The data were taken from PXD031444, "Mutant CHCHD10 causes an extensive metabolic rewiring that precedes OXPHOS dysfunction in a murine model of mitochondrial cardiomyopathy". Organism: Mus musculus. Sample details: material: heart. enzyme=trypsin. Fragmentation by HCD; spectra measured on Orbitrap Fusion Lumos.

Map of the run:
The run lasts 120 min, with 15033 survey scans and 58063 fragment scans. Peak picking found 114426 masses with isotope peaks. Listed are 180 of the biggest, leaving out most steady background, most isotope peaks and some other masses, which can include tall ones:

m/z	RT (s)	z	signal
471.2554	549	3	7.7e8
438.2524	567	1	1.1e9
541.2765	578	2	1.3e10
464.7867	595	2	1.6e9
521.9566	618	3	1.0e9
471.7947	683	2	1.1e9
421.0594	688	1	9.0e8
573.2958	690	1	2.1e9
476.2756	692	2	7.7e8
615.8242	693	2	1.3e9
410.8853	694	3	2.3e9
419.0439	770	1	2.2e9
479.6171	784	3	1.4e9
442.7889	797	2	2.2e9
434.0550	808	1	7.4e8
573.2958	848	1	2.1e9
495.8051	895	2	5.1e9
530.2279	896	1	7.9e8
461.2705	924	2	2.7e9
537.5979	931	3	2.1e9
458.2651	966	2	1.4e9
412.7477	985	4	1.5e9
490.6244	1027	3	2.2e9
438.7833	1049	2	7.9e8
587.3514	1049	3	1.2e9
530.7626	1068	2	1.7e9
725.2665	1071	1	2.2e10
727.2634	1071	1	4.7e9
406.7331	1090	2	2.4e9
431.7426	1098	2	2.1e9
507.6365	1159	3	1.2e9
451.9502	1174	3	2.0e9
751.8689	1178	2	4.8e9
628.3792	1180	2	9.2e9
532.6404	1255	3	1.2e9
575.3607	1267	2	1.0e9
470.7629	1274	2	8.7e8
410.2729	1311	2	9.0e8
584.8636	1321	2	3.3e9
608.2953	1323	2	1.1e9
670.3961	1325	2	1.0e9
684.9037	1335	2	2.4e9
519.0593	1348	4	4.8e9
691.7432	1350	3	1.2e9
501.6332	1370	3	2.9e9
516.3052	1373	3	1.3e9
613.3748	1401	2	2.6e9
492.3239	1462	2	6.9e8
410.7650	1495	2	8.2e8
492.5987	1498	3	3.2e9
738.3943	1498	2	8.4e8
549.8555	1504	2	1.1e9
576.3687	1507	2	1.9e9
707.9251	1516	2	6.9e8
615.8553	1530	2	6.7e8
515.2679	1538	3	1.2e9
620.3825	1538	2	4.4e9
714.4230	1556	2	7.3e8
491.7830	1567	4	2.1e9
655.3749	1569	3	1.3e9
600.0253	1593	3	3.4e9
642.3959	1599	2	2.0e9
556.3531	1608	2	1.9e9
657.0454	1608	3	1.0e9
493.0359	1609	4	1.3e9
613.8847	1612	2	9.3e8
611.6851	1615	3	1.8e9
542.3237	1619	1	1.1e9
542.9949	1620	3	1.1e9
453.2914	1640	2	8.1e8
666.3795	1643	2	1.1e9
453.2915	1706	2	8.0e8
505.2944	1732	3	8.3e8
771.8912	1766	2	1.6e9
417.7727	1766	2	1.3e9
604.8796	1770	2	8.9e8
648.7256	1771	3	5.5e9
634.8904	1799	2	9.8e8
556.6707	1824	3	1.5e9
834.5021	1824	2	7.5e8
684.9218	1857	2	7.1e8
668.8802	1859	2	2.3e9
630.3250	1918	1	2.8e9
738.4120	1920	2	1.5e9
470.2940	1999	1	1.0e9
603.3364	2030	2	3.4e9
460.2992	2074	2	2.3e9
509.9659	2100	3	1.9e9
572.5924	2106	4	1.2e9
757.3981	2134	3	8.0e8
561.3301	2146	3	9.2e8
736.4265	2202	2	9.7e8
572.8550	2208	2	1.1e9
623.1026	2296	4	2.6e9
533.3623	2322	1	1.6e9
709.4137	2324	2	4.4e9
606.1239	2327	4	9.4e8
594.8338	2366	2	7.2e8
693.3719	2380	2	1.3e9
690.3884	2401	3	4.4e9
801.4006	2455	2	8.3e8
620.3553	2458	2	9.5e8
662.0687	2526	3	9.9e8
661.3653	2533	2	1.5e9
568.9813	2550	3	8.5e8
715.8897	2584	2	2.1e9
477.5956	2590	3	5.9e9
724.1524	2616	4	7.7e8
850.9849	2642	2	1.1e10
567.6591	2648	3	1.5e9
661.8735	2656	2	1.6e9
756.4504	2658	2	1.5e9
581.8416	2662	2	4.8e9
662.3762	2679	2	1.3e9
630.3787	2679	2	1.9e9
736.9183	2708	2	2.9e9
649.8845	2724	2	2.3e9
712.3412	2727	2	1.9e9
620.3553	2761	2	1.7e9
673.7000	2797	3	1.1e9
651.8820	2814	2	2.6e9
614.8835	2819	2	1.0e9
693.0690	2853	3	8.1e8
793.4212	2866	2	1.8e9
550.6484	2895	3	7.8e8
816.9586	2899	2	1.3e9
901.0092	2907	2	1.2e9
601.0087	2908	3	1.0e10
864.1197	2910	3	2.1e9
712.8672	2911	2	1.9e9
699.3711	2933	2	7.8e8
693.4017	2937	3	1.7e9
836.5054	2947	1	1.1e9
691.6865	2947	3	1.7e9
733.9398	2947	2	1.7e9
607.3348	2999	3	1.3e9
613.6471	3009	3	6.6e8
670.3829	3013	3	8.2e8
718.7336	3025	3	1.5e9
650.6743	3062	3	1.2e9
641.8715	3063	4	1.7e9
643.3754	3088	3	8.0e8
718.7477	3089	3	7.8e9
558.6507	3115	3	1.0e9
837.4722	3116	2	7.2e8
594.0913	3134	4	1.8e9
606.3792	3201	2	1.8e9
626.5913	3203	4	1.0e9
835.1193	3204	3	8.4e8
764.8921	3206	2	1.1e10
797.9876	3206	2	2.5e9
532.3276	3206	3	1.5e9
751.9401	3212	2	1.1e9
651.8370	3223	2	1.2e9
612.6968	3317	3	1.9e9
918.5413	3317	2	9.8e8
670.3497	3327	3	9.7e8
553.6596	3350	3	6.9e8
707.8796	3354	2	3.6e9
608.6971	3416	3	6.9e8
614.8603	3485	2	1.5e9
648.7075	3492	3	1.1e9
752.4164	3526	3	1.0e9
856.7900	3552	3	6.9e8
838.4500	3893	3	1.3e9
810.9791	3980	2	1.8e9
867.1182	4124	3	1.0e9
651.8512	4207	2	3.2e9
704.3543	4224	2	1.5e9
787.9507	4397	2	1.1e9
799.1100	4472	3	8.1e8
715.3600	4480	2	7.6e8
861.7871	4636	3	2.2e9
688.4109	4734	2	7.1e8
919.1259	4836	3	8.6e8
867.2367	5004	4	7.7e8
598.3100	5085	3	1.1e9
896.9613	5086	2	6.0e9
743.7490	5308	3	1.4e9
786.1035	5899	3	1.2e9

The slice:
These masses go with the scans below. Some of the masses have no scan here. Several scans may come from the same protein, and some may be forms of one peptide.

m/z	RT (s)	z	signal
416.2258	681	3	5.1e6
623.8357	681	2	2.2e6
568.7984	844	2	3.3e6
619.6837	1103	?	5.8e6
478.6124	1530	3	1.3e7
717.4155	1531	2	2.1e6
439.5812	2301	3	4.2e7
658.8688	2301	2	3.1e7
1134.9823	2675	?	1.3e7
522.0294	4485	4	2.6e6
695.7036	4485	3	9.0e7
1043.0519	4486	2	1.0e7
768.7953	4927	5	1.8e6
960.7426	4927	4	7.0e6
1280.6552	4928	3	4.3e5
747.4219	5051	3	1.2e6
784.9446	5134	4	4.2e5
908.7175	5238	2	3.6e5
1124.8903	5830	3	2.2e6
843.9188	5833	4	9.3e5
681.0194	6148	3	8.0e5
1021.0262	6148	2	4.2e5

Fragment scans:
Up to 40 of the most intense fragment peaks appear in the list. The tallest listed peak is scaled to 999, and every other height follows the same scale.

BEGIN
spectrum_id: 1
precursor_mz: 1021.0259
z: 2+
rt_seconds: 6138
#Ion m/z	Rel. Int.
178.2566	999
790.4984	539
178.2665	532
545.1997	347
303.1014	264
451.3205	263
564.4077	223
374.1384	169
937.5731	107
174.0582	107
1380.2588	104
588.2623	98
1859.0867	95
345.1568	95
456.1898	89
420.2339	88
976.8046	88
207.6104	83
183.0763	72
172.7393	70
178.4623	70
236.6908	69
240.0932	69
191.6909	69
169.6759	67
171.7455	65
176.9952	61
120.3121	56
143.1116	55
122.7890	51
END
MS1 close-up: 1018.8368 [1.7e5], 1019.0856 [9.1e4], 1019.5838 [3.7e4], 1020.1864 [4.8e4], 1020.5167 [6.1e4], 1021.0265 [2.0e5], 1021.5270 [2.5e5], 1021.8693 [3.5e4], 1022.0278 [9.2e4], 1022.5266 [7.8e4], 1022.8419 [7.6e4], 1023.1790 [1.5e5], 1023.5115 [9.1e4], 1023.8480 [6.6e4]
Putative peptide: [Acetyl]-MEANGFGLQNFPELK[TMTpro] (99%)
From: Uroporphyrinogen decarboxylase (Urod, P70697)
Assignments:
y1+ 451.32
y2+ 564.41
y4+ 790.50
y5+ 937.57
b1+ 174.06
b2+ 303.10
b3+ 374.14
b5+ 545.20

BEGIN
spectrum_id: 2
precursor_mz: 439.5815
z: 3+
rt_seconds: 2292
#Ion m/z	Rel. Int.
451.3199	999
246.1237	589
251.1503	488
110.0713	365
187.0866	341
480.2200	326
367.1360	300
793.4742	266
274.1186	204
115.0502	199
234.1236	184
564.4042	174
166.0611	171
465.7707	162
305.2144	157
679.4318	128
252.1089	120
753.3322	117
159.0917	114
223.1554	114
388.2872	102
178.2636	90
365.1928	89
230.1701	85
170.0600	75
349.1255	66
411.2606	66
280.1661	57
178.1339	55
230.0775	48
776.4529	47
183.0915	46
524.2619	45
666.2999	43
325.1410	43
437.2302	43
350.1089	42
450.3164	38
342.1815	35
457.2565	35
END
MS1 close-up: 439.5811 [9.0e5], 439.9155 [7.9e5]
Putative peptide: SWLHNDLK[TMTpro] (99%)
From: NADH-ubiquinone oxidoreductase 75 kDa subunit, mitochondrial (Ndufs1, Q91VD9)
Assignments:
y1+ 451.32
y2+ 564.40
y3+ 679.43
y4+ 793.47
y5++ 465.77
b2+ 274.12
b4+ 524.26
b6+ 753.33
y4-NH3+ 776.45
y5-NH3++ 457.26
a2+ 246.12
internal LH-CO 223.16
internal ND 230.08
internal LH 251.15
internal HN 252.11
internal LHN 365.19
internal HND 367.14
internal WLH 437.23
internal LHND 480.22
H immonium 110.07
W immonium 159.09
whole tag 305.21

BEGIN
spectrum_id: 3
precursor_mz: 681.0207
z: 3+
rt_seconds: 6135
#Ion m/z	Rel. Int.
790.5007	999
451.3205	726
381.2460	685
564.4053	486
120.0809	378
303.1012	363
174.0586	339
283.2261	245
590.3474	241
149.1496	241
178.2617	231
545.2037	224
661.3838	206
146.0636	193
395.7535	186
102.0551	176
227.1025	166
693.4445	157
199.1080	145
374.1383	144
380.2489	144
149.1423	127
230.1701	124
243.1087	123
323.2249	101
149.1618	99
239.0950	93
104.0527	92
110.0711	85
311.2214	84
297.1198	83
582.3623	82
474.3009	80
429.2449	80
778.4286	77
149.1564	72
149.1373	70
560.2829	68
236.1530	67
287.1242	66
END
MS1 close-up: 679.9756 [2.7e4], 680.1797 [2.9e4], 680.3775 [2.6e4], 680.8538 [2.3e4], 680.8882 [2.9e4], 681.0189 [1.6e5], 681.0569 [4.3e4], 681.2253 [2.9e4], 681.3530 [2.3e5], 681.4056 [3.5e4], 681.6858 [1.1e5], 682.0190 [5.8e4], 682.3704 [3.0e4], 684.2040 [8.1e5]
Same neutral mass as scan 1, at another charge and at about the same time. The peaks in common include that scan's b1+, b2+, b3+, b5+, y1+, y2+ and y4+.
Putative peptide: [Acetyl]-MEANGFGLQNFPELK[TMTpro] (99%)
From: Uroporphyrinogen decarboxylase (Urod, P70697)
Assignments:
y1+ 451.32
y2+ 564.41
y3+ 693.44
y4+ 790.50
y4++ 395.75
b1+ 174.06
b2+ 303.10
b3+ 374.14
b5+ 545.20
a1+ 146.06
internal PE-CO 199.11
internal PE 227.10
internal QN 243.11
E immonium 102.06
M immonium 104.05
F immonium 120.08

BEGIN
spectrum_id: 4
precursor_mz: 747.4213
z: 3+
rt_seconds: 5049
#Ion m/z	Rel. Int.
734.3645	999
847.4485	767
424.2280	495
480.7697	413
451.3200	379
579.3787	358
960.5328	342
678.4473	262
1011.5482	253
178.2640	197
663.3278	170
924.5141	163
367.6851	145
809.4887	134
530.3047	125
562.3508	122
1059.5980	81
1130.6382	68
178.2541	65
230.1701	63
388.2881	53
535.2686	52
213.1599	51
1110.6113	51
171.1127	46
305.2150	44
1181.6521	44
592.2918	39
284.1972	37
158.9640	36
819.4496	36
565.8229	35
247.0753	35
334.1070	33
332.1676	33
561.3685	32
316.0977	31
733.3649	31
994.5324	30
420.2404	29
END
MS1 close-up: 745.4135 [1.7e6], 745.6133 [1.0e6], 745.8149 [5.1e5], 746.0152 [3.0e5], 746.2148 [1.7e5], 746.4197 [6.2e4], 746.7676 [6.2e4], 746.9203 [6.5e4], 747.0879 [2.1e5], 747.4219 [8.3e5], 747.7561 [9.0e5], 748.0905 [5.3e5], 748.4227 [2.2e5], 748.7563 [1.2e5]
Putative peptide: [TMTpro]-DDGAAILVAVSN[Deamidated]MVQK[TMTpro] (99%)
From: NADH-ubiquinone oxidoreductase 75 kDa subunit, mitochondrial (Ndufs1, Q91VD9)
Assignments:
y1+ 451.32
y2+ 579.38
y3+ 678.45
y4+ 809.49
y5+ 924.51
y6+ 1011.55
y7+ 1110.61
y8+ 1181.65
b1+ 420.24
b2+ 535.27
b3+ 592.29
b4+ 663.33
b5+ 734.36
b6+ 847.45
b7+ 960.53
b8+ 1059.60
b9+ 1130.64
y2-H2O+ 561.37
y2-NH3+ 562.35
a6+ 819.45
internal VA 171.11
internal LV 213.16
internal N[Deamidated]M 247.08
internal LVA 284.20
internal SN[Deamidated]M-H2O 316.10
internal SN[Deamidated]M 334.11
whole tag 305.22

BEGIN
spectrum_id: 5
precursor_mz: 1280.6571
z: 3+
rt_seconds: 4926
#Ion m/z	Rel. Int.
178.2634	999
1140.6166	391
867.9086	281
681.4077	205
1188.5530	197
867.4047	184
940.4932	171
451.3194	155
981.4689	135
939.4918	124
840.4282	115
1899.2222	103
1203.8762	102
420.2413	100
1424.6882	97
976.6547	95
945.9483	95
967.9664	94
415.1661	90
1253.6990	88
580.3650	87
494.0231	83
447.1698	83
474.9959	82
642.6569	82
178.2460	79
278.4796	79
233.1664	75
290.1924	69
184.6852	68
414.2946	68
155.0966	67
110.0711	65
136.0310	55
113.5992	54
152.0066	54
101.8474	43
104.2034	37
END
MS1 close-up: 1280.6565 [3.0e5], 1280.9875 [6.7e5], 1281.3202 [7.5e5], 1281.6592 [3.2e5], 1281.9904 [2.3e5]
Putative peptide: [TMTpro]-DC[Carbamidomethyl]FIVYQGHHGDVGAPMADVILPGAAYTEK[TMTpro] (90%)
From: NADH-ubiquinone oxidoreductase 75 kDa subunit, mitochondrial (Ndufs1, Q91VD9)
Assignments:
y1+ 451.32
y2+ 580.37
y3+ 681.41
y8+ 1140.62
y9+ 1253.70
y15++ 940.49
b1+ 420.24
b4+ 840.43
b5+ 939.49
b9+ 1424.69
b12++ 867.40
internal PMAD 415.17
internal HHGD 447.17
H immonium 110.07
b12++ iso1 867.91

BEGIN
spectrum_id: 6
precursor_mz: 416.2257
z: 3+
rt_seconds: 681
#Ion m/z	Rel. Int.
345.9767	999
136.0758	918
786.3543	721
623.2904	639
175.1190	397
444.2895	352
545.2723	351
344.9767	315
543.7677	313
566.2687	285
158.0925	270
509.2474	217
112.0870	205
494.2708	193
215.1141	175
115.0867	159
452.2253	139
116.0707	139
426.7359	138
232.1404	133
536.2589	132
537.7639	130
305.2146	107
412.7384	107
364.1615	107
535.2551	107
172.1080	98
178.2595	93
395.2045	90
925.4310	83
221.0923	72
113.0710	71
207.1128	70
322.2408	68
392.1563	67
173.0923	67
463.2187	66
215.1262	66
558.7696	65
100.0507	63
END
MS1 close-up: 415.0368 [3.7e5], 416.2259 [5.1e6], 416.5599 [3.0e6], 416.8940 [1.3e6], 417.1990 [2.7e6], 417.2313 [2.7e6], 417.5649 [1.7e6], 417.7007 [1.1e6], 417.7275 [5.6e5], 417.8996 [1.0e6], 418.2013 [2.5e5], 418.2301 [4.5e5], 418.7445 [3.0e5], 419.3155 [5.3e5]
Putative peptide: [TMTpro]-RYGGGGYGR (99%)
From: Serine/arginine-rich splicing factor 2 (Srsf2, Q62093)
Assignments:
y1+ 175.12
y2+ 232.14
y3+ 395.20
y4+ 452.23
y5+ 509.25
y6+ 566.27
y7+ 623.29
y8+ 786.35
b6++ 426.74
y1-NH3+ 158.09
y2-NH3+ 215.11
internal YG 221.09
R-NH3 immonium 112.09
Y immonium 136.08
whole tag 305.21

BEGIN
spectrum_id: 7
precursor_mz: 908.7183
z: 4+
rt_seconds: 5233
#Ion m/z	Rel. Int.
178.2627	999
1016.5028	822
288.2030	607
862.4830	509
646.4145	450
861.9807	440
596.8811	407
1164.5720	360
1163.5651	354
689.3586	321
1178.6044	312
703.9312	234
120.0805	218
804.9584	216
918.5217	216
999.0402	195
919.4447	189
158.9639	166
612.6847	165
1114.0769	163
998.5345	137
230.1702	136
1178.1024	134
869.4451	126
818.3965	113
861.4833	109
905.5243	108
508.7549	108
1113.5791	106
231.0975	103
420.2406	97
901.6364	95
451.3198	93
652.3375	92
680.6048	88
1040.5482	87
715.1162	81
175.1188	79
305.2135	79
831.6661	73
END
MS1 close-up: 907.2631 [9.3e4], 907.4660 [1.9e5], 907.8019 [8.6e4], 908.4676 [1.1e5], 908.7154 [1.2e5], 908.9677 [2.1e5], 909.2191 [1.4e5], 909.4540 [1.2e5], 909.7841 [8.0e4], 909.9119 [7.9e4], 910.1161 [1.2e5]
Putative peptide: [TMTpro]-DLLNK[TMTpro]VDSDNLC[Carbamidomethyl]TEEIFPTEGAGTDLR selected as M+1 (99%)
From: NADH-ubiquinone oxidoreductase 75 kDa subunit, mitochondrial (Ndufs1, Q91VD9)
Assignments:
y1+ 175.12
y2+ 288.20
y7+ 689.36
y8+ 818.40
y9+ 919.44
y10+ 1016.50
y10++ 508.75
y11+ 1163.57
b1+ 420.24
b3+ 646.41
b5++ 596.88
b7++ 703.93
b9++ 804.96
b10++ 861.98
b11++ 918.52
b12++ 998.53
b14++ 1113.58
b15++ 1178.10
b13-NH3++ 1040.55
internal TE 231.10
F immonium 120.08
whole tag 305.21
b10++ iso1 862.48
b12++ iso1 999.04
b14++ iso1 1114.08
y11+ iso1 1164.57
b15++ iso1 1178.60

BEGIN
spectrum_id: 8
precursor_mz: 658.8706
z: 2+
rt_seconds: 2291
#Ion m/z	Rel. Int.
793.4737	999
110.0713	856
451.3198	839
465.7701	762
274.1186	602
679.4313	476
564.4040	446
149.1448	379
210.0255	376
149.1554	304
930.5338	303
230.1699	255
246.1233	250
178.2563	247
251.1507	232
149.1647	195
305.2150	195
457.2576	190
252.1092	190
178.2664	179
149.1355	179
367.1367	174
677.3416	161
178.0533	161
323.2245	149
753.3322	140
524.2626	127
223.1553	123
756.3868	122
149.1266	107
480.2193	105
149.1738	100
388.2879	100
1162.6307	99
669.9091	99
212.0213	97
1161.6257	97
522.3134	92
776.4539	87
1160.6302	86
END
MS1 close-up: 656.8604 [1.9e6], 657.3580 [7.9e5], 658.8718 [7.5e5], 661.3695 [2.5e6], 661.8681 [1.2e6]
The same neutral mass as scan 2, at another charge and at about the same time. Shared peaks include scan 2's b2+, b4+, b6+, y1+, y2+, y3+, y4+ and y5++.
Putative peptide: SWLHNDLK[TMTpro] (99%)
From: NADH-ubiquinone oxidoreductase 75 kDa subunit, mitochondrial (Ndufs1, Q91VD9)
Assignments:
y1+ 451.32
y2+ 564.40
y3+ 679.43
y4+ 793.47
y5+ 930.53
y5++ 465.77
y6++ 522.31
b2+ 274.12
b4+ 524.26
b6+ 753.33
y4-NH3+ 776.45
y5-NH3++ 457.26
a2+ 246.12
internal LH-CO 223.16
internal LH 251.15
internal HN 252.11
internal HND 367.14
internal LHND 480.22
H immonium 110.07
whole tag 305.22

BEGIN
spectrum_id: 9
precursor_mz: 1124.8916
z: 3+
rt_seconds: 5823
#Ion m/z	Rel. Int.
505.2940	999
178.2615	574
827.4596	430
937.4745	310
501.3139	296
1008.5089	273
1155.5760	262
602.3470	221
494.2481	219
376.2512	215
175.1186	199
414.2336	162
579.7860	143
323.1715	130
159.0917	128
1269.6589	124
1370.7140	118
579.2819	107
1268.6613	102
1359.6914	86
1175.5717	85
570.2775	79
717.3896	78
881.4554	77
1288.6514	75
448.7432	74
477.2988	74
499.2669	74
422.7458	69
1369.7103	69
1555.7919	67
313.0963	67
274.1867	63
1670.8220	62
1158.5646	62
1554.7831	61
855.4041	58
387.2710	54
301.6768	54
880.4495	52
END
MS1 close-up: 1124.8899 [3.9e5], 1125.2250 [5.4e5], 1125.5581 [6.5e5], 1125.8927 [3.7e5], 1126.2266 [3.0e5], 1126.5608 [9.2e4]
Putative peptide: [TMTpro]-AEPPQC[Carbamidomethyl]TSLAWSADGQTLFAGYTDNLVR (99%)
From: Small ribosomal subunit protein RACK1 (Rack1, P68040)
Assignments:
y1+ 175.12
y2+ 274.19
y3+ 387.27
y4+ 501.31
y6+ 717.39
y7+ 880.45
y8+ 937.47
y9+ 1008.51
y10+ 1155.58
y11+ 1268.66
y12+ 1369.71
y14+ 1554.78
b1+ 376.25
b2+ 505.29
b3+ 602.35
b5+ 827.46
b8+ 1175.57
b9+ 1288.65
b10+ 1359.69
a2+ 477.30
internal PPQ 323.17
W immonium 159.09
y11+ iso1 1269.66
y14+ iso1 1555.79

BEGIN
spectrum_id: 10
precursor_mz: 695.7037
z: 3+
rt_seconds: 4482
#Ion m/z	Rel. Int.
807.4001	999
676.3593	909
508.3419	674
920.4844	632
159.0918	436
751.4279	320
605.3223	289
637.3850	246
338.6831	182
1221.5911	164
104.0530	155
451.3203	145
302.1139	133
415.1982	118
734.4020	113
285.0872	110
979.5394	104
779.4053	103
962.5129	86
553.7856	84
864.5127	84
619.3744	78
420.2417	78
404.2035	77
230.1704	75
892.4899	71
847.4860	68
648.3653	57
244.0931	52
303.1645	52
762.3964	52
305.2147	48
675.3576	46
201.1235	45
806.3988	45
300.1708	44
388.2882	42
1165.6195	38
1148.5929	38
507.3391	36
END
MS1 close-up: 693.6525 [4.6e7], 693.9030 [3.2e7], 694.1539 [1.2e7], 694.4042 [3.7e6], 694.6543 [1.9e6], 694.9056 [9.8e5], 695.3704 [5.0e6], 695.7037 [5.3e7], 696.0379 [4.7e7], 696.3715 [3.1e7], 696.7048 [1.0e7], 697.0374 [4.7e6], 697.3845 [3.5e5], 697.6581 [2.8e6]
Putative peptide: [TMTpro]-DGQAMLWDLNEGK[TMTpro] (99%)
From: Small ribosomal subunit protein RACK1 (Rack1, P68040)
Assignments:
y1+ 451.32
y2+ 508.34
y3+ 637.39
y4+ 751.43
y5+ 864.51
y6+ 979.54
y7+ 1165.62
b1+ 420.24
b3+ 605.32
b4+ 676.36
b5+ 807.40
b6+ 920.48
b8+ 1221.59
y3-H2O+ 619.37
y4-NH3+ 734.40
y5-NH3+ 847.49
y6-NH3+ 962.51
y7-NH3+ 1148.59
a4+ 648.37
a5+ 779.41
a6+ 892.49
internal NE 244.09
internal LW 300.17
internal WD 302.11
internal LWD 415.20
M immonium 104.05
W immonium 159.09
whole tag 305.21

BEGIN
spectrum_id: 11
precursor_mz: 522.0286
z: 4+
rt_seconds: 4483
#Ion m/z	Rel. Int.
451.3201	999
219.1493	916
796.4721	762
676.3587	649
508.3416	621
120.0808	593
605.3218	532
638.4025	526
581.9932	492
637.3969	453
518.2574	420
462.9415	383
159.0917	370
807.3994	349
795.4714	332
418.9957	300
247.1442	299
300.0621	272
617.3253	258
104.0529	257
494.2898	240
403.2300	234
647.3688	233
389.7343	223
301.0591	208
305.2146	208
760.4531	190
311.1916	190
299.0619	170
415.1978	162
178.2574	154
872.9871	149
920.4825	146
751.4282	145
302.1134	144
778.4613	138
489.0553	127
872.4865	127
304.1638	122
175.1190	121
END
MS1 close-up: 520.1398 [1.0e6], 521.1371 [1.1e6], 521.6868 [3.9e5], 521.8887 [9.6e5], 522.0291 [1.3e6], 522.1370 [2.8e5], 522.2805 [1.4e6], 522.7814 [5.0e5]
The same neutral mass as scan 10, at another charge and at about the same time. Shared peaks include scan 10's b3+, b4+, b5+, b6+, y1+, y2+ and y4+.
Putative peptide: [TMTpro]-DGQAMLWDLNEGK[TMTpro] (99%)
From: Small ribosomal subunit protein RACK1 (Rack1, P68040)
Assignments:
y1+ 451.32
y2+ 508.34
y4+ 751.43
b3+ 605.32
b4+ 676.36
b5+ 807.40
b6+ 920.48
internal LWD 415.20
M immonium 104.05
W immonium 159.09
whole tag 305.21

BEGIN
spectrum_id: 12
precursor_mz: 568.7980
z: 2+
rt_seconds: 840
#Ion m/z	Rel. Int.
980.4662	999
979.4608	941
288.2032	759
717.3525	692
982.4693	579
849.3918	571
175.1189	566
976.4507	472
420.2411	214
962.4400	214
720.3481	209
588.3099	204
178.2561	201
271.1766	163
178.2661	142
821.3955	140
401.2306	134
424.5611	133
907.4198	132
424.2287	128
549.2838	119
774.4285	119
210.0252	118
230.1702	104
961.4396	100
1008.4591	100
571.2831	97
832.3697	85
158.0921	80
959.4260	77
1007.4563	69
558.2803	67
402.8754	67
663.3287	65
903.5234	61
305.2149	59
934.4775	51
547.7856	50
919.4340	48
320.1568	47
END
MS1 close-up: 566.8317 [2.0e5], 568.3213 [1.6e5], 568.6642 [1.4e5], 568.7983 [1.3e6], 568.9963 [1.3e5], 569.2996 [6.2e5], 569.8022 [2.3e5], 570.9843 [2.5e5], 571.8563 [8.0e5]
Putative peptide: [TMTpro]-DENGELR (99%)
From: Protein phosphatase 1G (Ppm1g, Q61074)
Assignments:
y1+ 175.12
y2+ 288.20
y5+ 588.31
y6+ 717.35
b1+ 420.24
b2+ 549.28
b3+ 663.33
b4+ 720.35
b5+ 849.39
y1-NH3+ 158.09
y2-NH3+ 271.18
y5-NH3+ 571.28
b5-NH3+ 832.37
a5+ 821.40
whole tag 305.21

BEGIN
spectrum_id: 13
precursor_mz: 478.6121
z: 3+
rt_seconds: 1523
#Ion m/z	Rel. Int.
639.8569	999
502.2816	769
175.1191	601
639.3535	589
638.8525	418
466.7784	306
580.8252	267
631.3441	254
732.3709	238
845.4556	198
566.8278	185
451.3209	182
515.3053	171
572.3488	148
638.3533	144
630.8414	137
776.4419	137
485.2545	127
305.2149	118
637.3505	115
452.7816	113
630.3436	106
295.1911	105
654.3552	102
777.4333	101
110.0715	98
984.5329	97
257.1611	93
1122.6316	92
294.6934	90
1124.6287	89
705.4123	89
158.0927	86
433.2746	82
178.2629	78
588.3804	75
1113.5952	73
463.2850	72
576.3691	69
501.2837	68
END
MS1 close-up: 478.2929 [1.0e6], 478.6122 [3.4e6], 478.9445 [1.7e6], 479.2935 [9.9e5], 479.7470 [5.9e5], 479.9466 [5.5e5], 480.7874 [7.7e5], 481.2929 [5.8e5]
Putative peptide: [TMTpro]-QRLTEPMVR (99%)
From: NADH-ubiquinone oxidoreductase 75 kDa subunit, mitochondrial (Ndufs1, Q91VD9)
Assignments:
y1+ 175.12
y4+ 502.28
y6+ 732.37
y7+ 845.46
y8++ 501.28
b1+ 433.27
b2++ 295.19
b5++ 466.78
b6++ 515.31
b7++ 580.83
y1-NH3+ 158.09
y2-NH3+ 257.16
y4-NH3+ 485.25
y8-NH3+ 984.53
b2-NH3+ 572.35
whole tag 305.21

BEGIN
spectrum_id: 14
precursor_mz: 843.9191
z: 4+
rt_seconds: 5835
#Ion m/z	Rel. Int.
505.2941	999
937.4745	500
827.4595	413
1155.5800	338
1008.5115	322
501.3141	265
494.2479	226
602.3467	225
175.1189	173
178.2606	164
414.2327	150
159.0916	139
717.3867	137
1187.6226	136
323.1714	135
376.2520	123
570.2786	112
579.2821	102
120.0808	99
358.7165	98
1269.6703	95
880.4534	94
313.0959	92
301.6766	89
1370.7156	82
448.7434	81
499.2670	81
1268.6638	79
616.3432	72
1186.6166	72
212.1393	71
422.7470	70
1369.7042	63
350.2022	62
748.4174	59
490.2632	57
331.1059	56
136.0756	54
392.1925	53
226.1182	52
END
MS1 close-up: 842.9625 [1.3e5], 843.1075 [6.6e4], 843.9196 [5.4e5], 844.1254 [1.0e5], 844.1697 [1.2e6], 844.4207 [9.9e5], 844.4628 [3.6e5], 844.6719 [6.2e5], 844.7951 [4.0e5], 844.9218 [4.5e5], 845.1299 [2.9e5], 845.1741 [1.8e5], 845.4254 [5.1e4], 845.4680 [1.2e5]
The same neutral mass as scan 9, at another charge and at about the same time. Recurring here: scan 9's y4+, y6+, y7+, y8+, y9+, y10+, y11+ and y12+.
Putative peptide: [TMTpro]-AEPPQC[Carbamidomethyl]TSLAWSADGQTLFAGYTDNLVR (99%)
From: Small ribosomal subunit protein RACK1 (Rack1, P68040)
Assignments:
y1+ 175.12
y4+ 501.31
y5+ 616.34
y6+ 717.39
y7+ 880.45
y8+ 937.47
y9+ 1008.51
y10+ 1155.58
y11+ 1268.66
y12+ 1369.70
b1+ 376.25
b2+ 505.29
b3+ 602.35
b5+ 827.46
internal PQ 226.12
internal PPQ 323.17
internal QTLF 490.26
F immonium 120.08
Y immonium 136.08
W immonium 159.09
y11+ iso1 1269.67
y12+ iso1 1370.72

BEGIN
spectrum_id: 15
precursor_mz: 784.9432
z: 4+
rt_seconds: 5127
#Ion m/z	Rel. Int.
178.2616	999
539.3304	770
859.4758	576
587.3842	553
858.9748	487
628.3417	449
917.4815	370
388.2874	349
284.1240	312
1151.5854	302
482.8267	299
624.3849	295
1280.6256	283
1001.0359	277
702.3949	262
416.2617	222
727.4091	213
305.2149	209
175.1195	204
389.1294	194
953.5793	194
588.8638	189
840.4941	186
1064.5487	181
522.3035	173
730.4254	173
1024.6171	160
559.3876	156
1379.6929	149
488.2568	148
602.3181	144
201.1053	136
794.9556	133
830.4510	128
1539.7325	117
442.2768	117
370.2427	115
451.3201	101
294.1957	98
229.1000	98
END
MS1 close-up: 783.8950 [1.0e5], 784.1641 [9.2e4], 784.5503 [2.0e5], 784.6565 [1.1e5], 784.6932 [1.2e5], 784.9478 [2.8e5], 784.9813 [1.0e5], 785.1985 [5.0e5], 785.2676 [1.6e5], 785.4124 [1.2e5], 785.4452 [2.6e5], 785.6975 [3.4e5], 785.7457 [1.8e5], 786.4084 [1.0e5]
Putative peptide: [TMTpro]-AGVK[TMTpro]PDAPDQEPEGLALLVPDIQR (99%)
From: Dual E2 ubiquitin-conjugating enzyme/E3 ubiquitin-protein ligase BIRC6 (Birc6, O88738)
Assignments:
y1+ 175.12
y3+ 416.26
y5+ 628.34
y6+ 727.41
y7+ 840.49
y8+ 953.58
y9+ 1024.62
b4++ 482.83
b6++ 588.86
b7++ 624.38
b9++ 730.43
b11++ 858.97
y13-NH3++ 702.39
y15-H2O++ 830.45
internal PDA 284.12
whole tag 305.21
b11++ iso1 859.48

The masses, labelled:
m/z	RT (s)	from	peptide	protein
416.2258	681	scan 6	[TMTpro]-RYGGGGYGR	Srsf2
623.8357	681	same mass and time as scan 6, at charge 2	[TMTpro]-RYGGGGYGR	Srsf2
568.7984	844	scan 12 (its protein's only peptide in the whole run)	[TMTpro]-DENGELR	Ppm1g (rests on one peptide)
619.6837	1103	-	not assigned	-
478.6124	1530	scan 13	[TMTpro]-QRLTEPMVR	Ndufs1
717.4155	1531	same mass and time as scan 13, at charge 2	[TMTpro]-QRLTEPMVR	Ndufs1
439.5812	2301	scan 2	SWLHNDLK[TMTpro]	Ndufs1
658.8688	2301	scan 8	SWLHNDLK[TMTpro]	Ndufs1
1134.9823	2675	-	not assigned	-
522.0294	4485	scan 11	[TMTpro]-DGQAMLWDLNEGK[TMTpro]	Rack1
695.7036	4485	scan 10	[TMTpro]-DGQAMLWDLNEGK[TMTpro]	Rack1
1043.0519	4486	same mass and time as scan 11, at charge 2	[TMTpro]-DGQAMLWDLNEGK[TMTpro]	Rack1
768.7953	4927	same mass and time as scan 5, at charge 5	[TMTpro]-DC[Carbamidomethyl]FIVYQGHHGDVGAPMADVILPGAAYTEK[TMTpro]	Ndufs1
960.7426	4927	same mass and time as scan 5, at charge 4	[TMTpro]-DC[Carbamidomethyl]FIVYQGHHGDVGAPMADVILPGAAYTEK[TMTpro]	Ndufs1
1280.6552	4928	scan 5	[TMTpro]-DC[Carbamidomethyl]FIVYQGHHGDVGAPMADVILPGAAYTEK[TMTpro]	Ndufs1
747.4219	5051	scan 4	[TMTpro]-DDGAAILVAVSN[Deamidated]MVQK[TMTpro]	Ndufs1
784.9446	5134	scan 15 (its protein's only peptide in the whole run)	[TMTpro]-AGVK[TMTpro]PDAPDQEPEGLALLVPDIQR	Birc6 (rests on one peptide)
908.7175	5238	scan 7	[TMTpro]-DLLNK[TMTpro]VDSDNLC[Carbamidomethyl]TEEIFPTEGAGTDLR selected as M+1	Ndufs1
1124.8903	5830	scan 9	[TMTpro]-AEPPQC[Carbamidomethyl]TSLAWSADGQTLFAGYTDNLVR	Rack1
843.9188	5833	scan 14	[TMTpro]-AEPPQC[Carbamidomethyl]TSLAWSADGQTLFAGYTDNLVR	Rack1
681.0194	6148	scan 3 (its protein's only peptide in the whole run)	[Acetyl]-MEANGFGLQNFPELK[TMTpro]	Urod (rests on one peptide)
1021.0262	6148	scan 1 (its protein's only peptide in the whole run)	[Acetyl]-MEANGFGLQNFPELK[TMTpro]	Urod (rests on one peptide)

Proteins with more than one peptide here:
- Scans 2, 4, 5, 7, 8 and 13: 5 peptides of NADH-ubiquinone oxidoreductase 75 kDa subunit, mitochondrial (Ndufs1, Q91VD9). These scans cover residues 300-308, 356-382, 421-428, 484-499 and 563-592 of its 727 residues.
- Scans 9, 10, 11 and 14: 2 peptides of Small ribosomal subunit protein RACK1 (Rack1, P68040). These scans cover residues 213-225 and 281-308 of its 317 residues.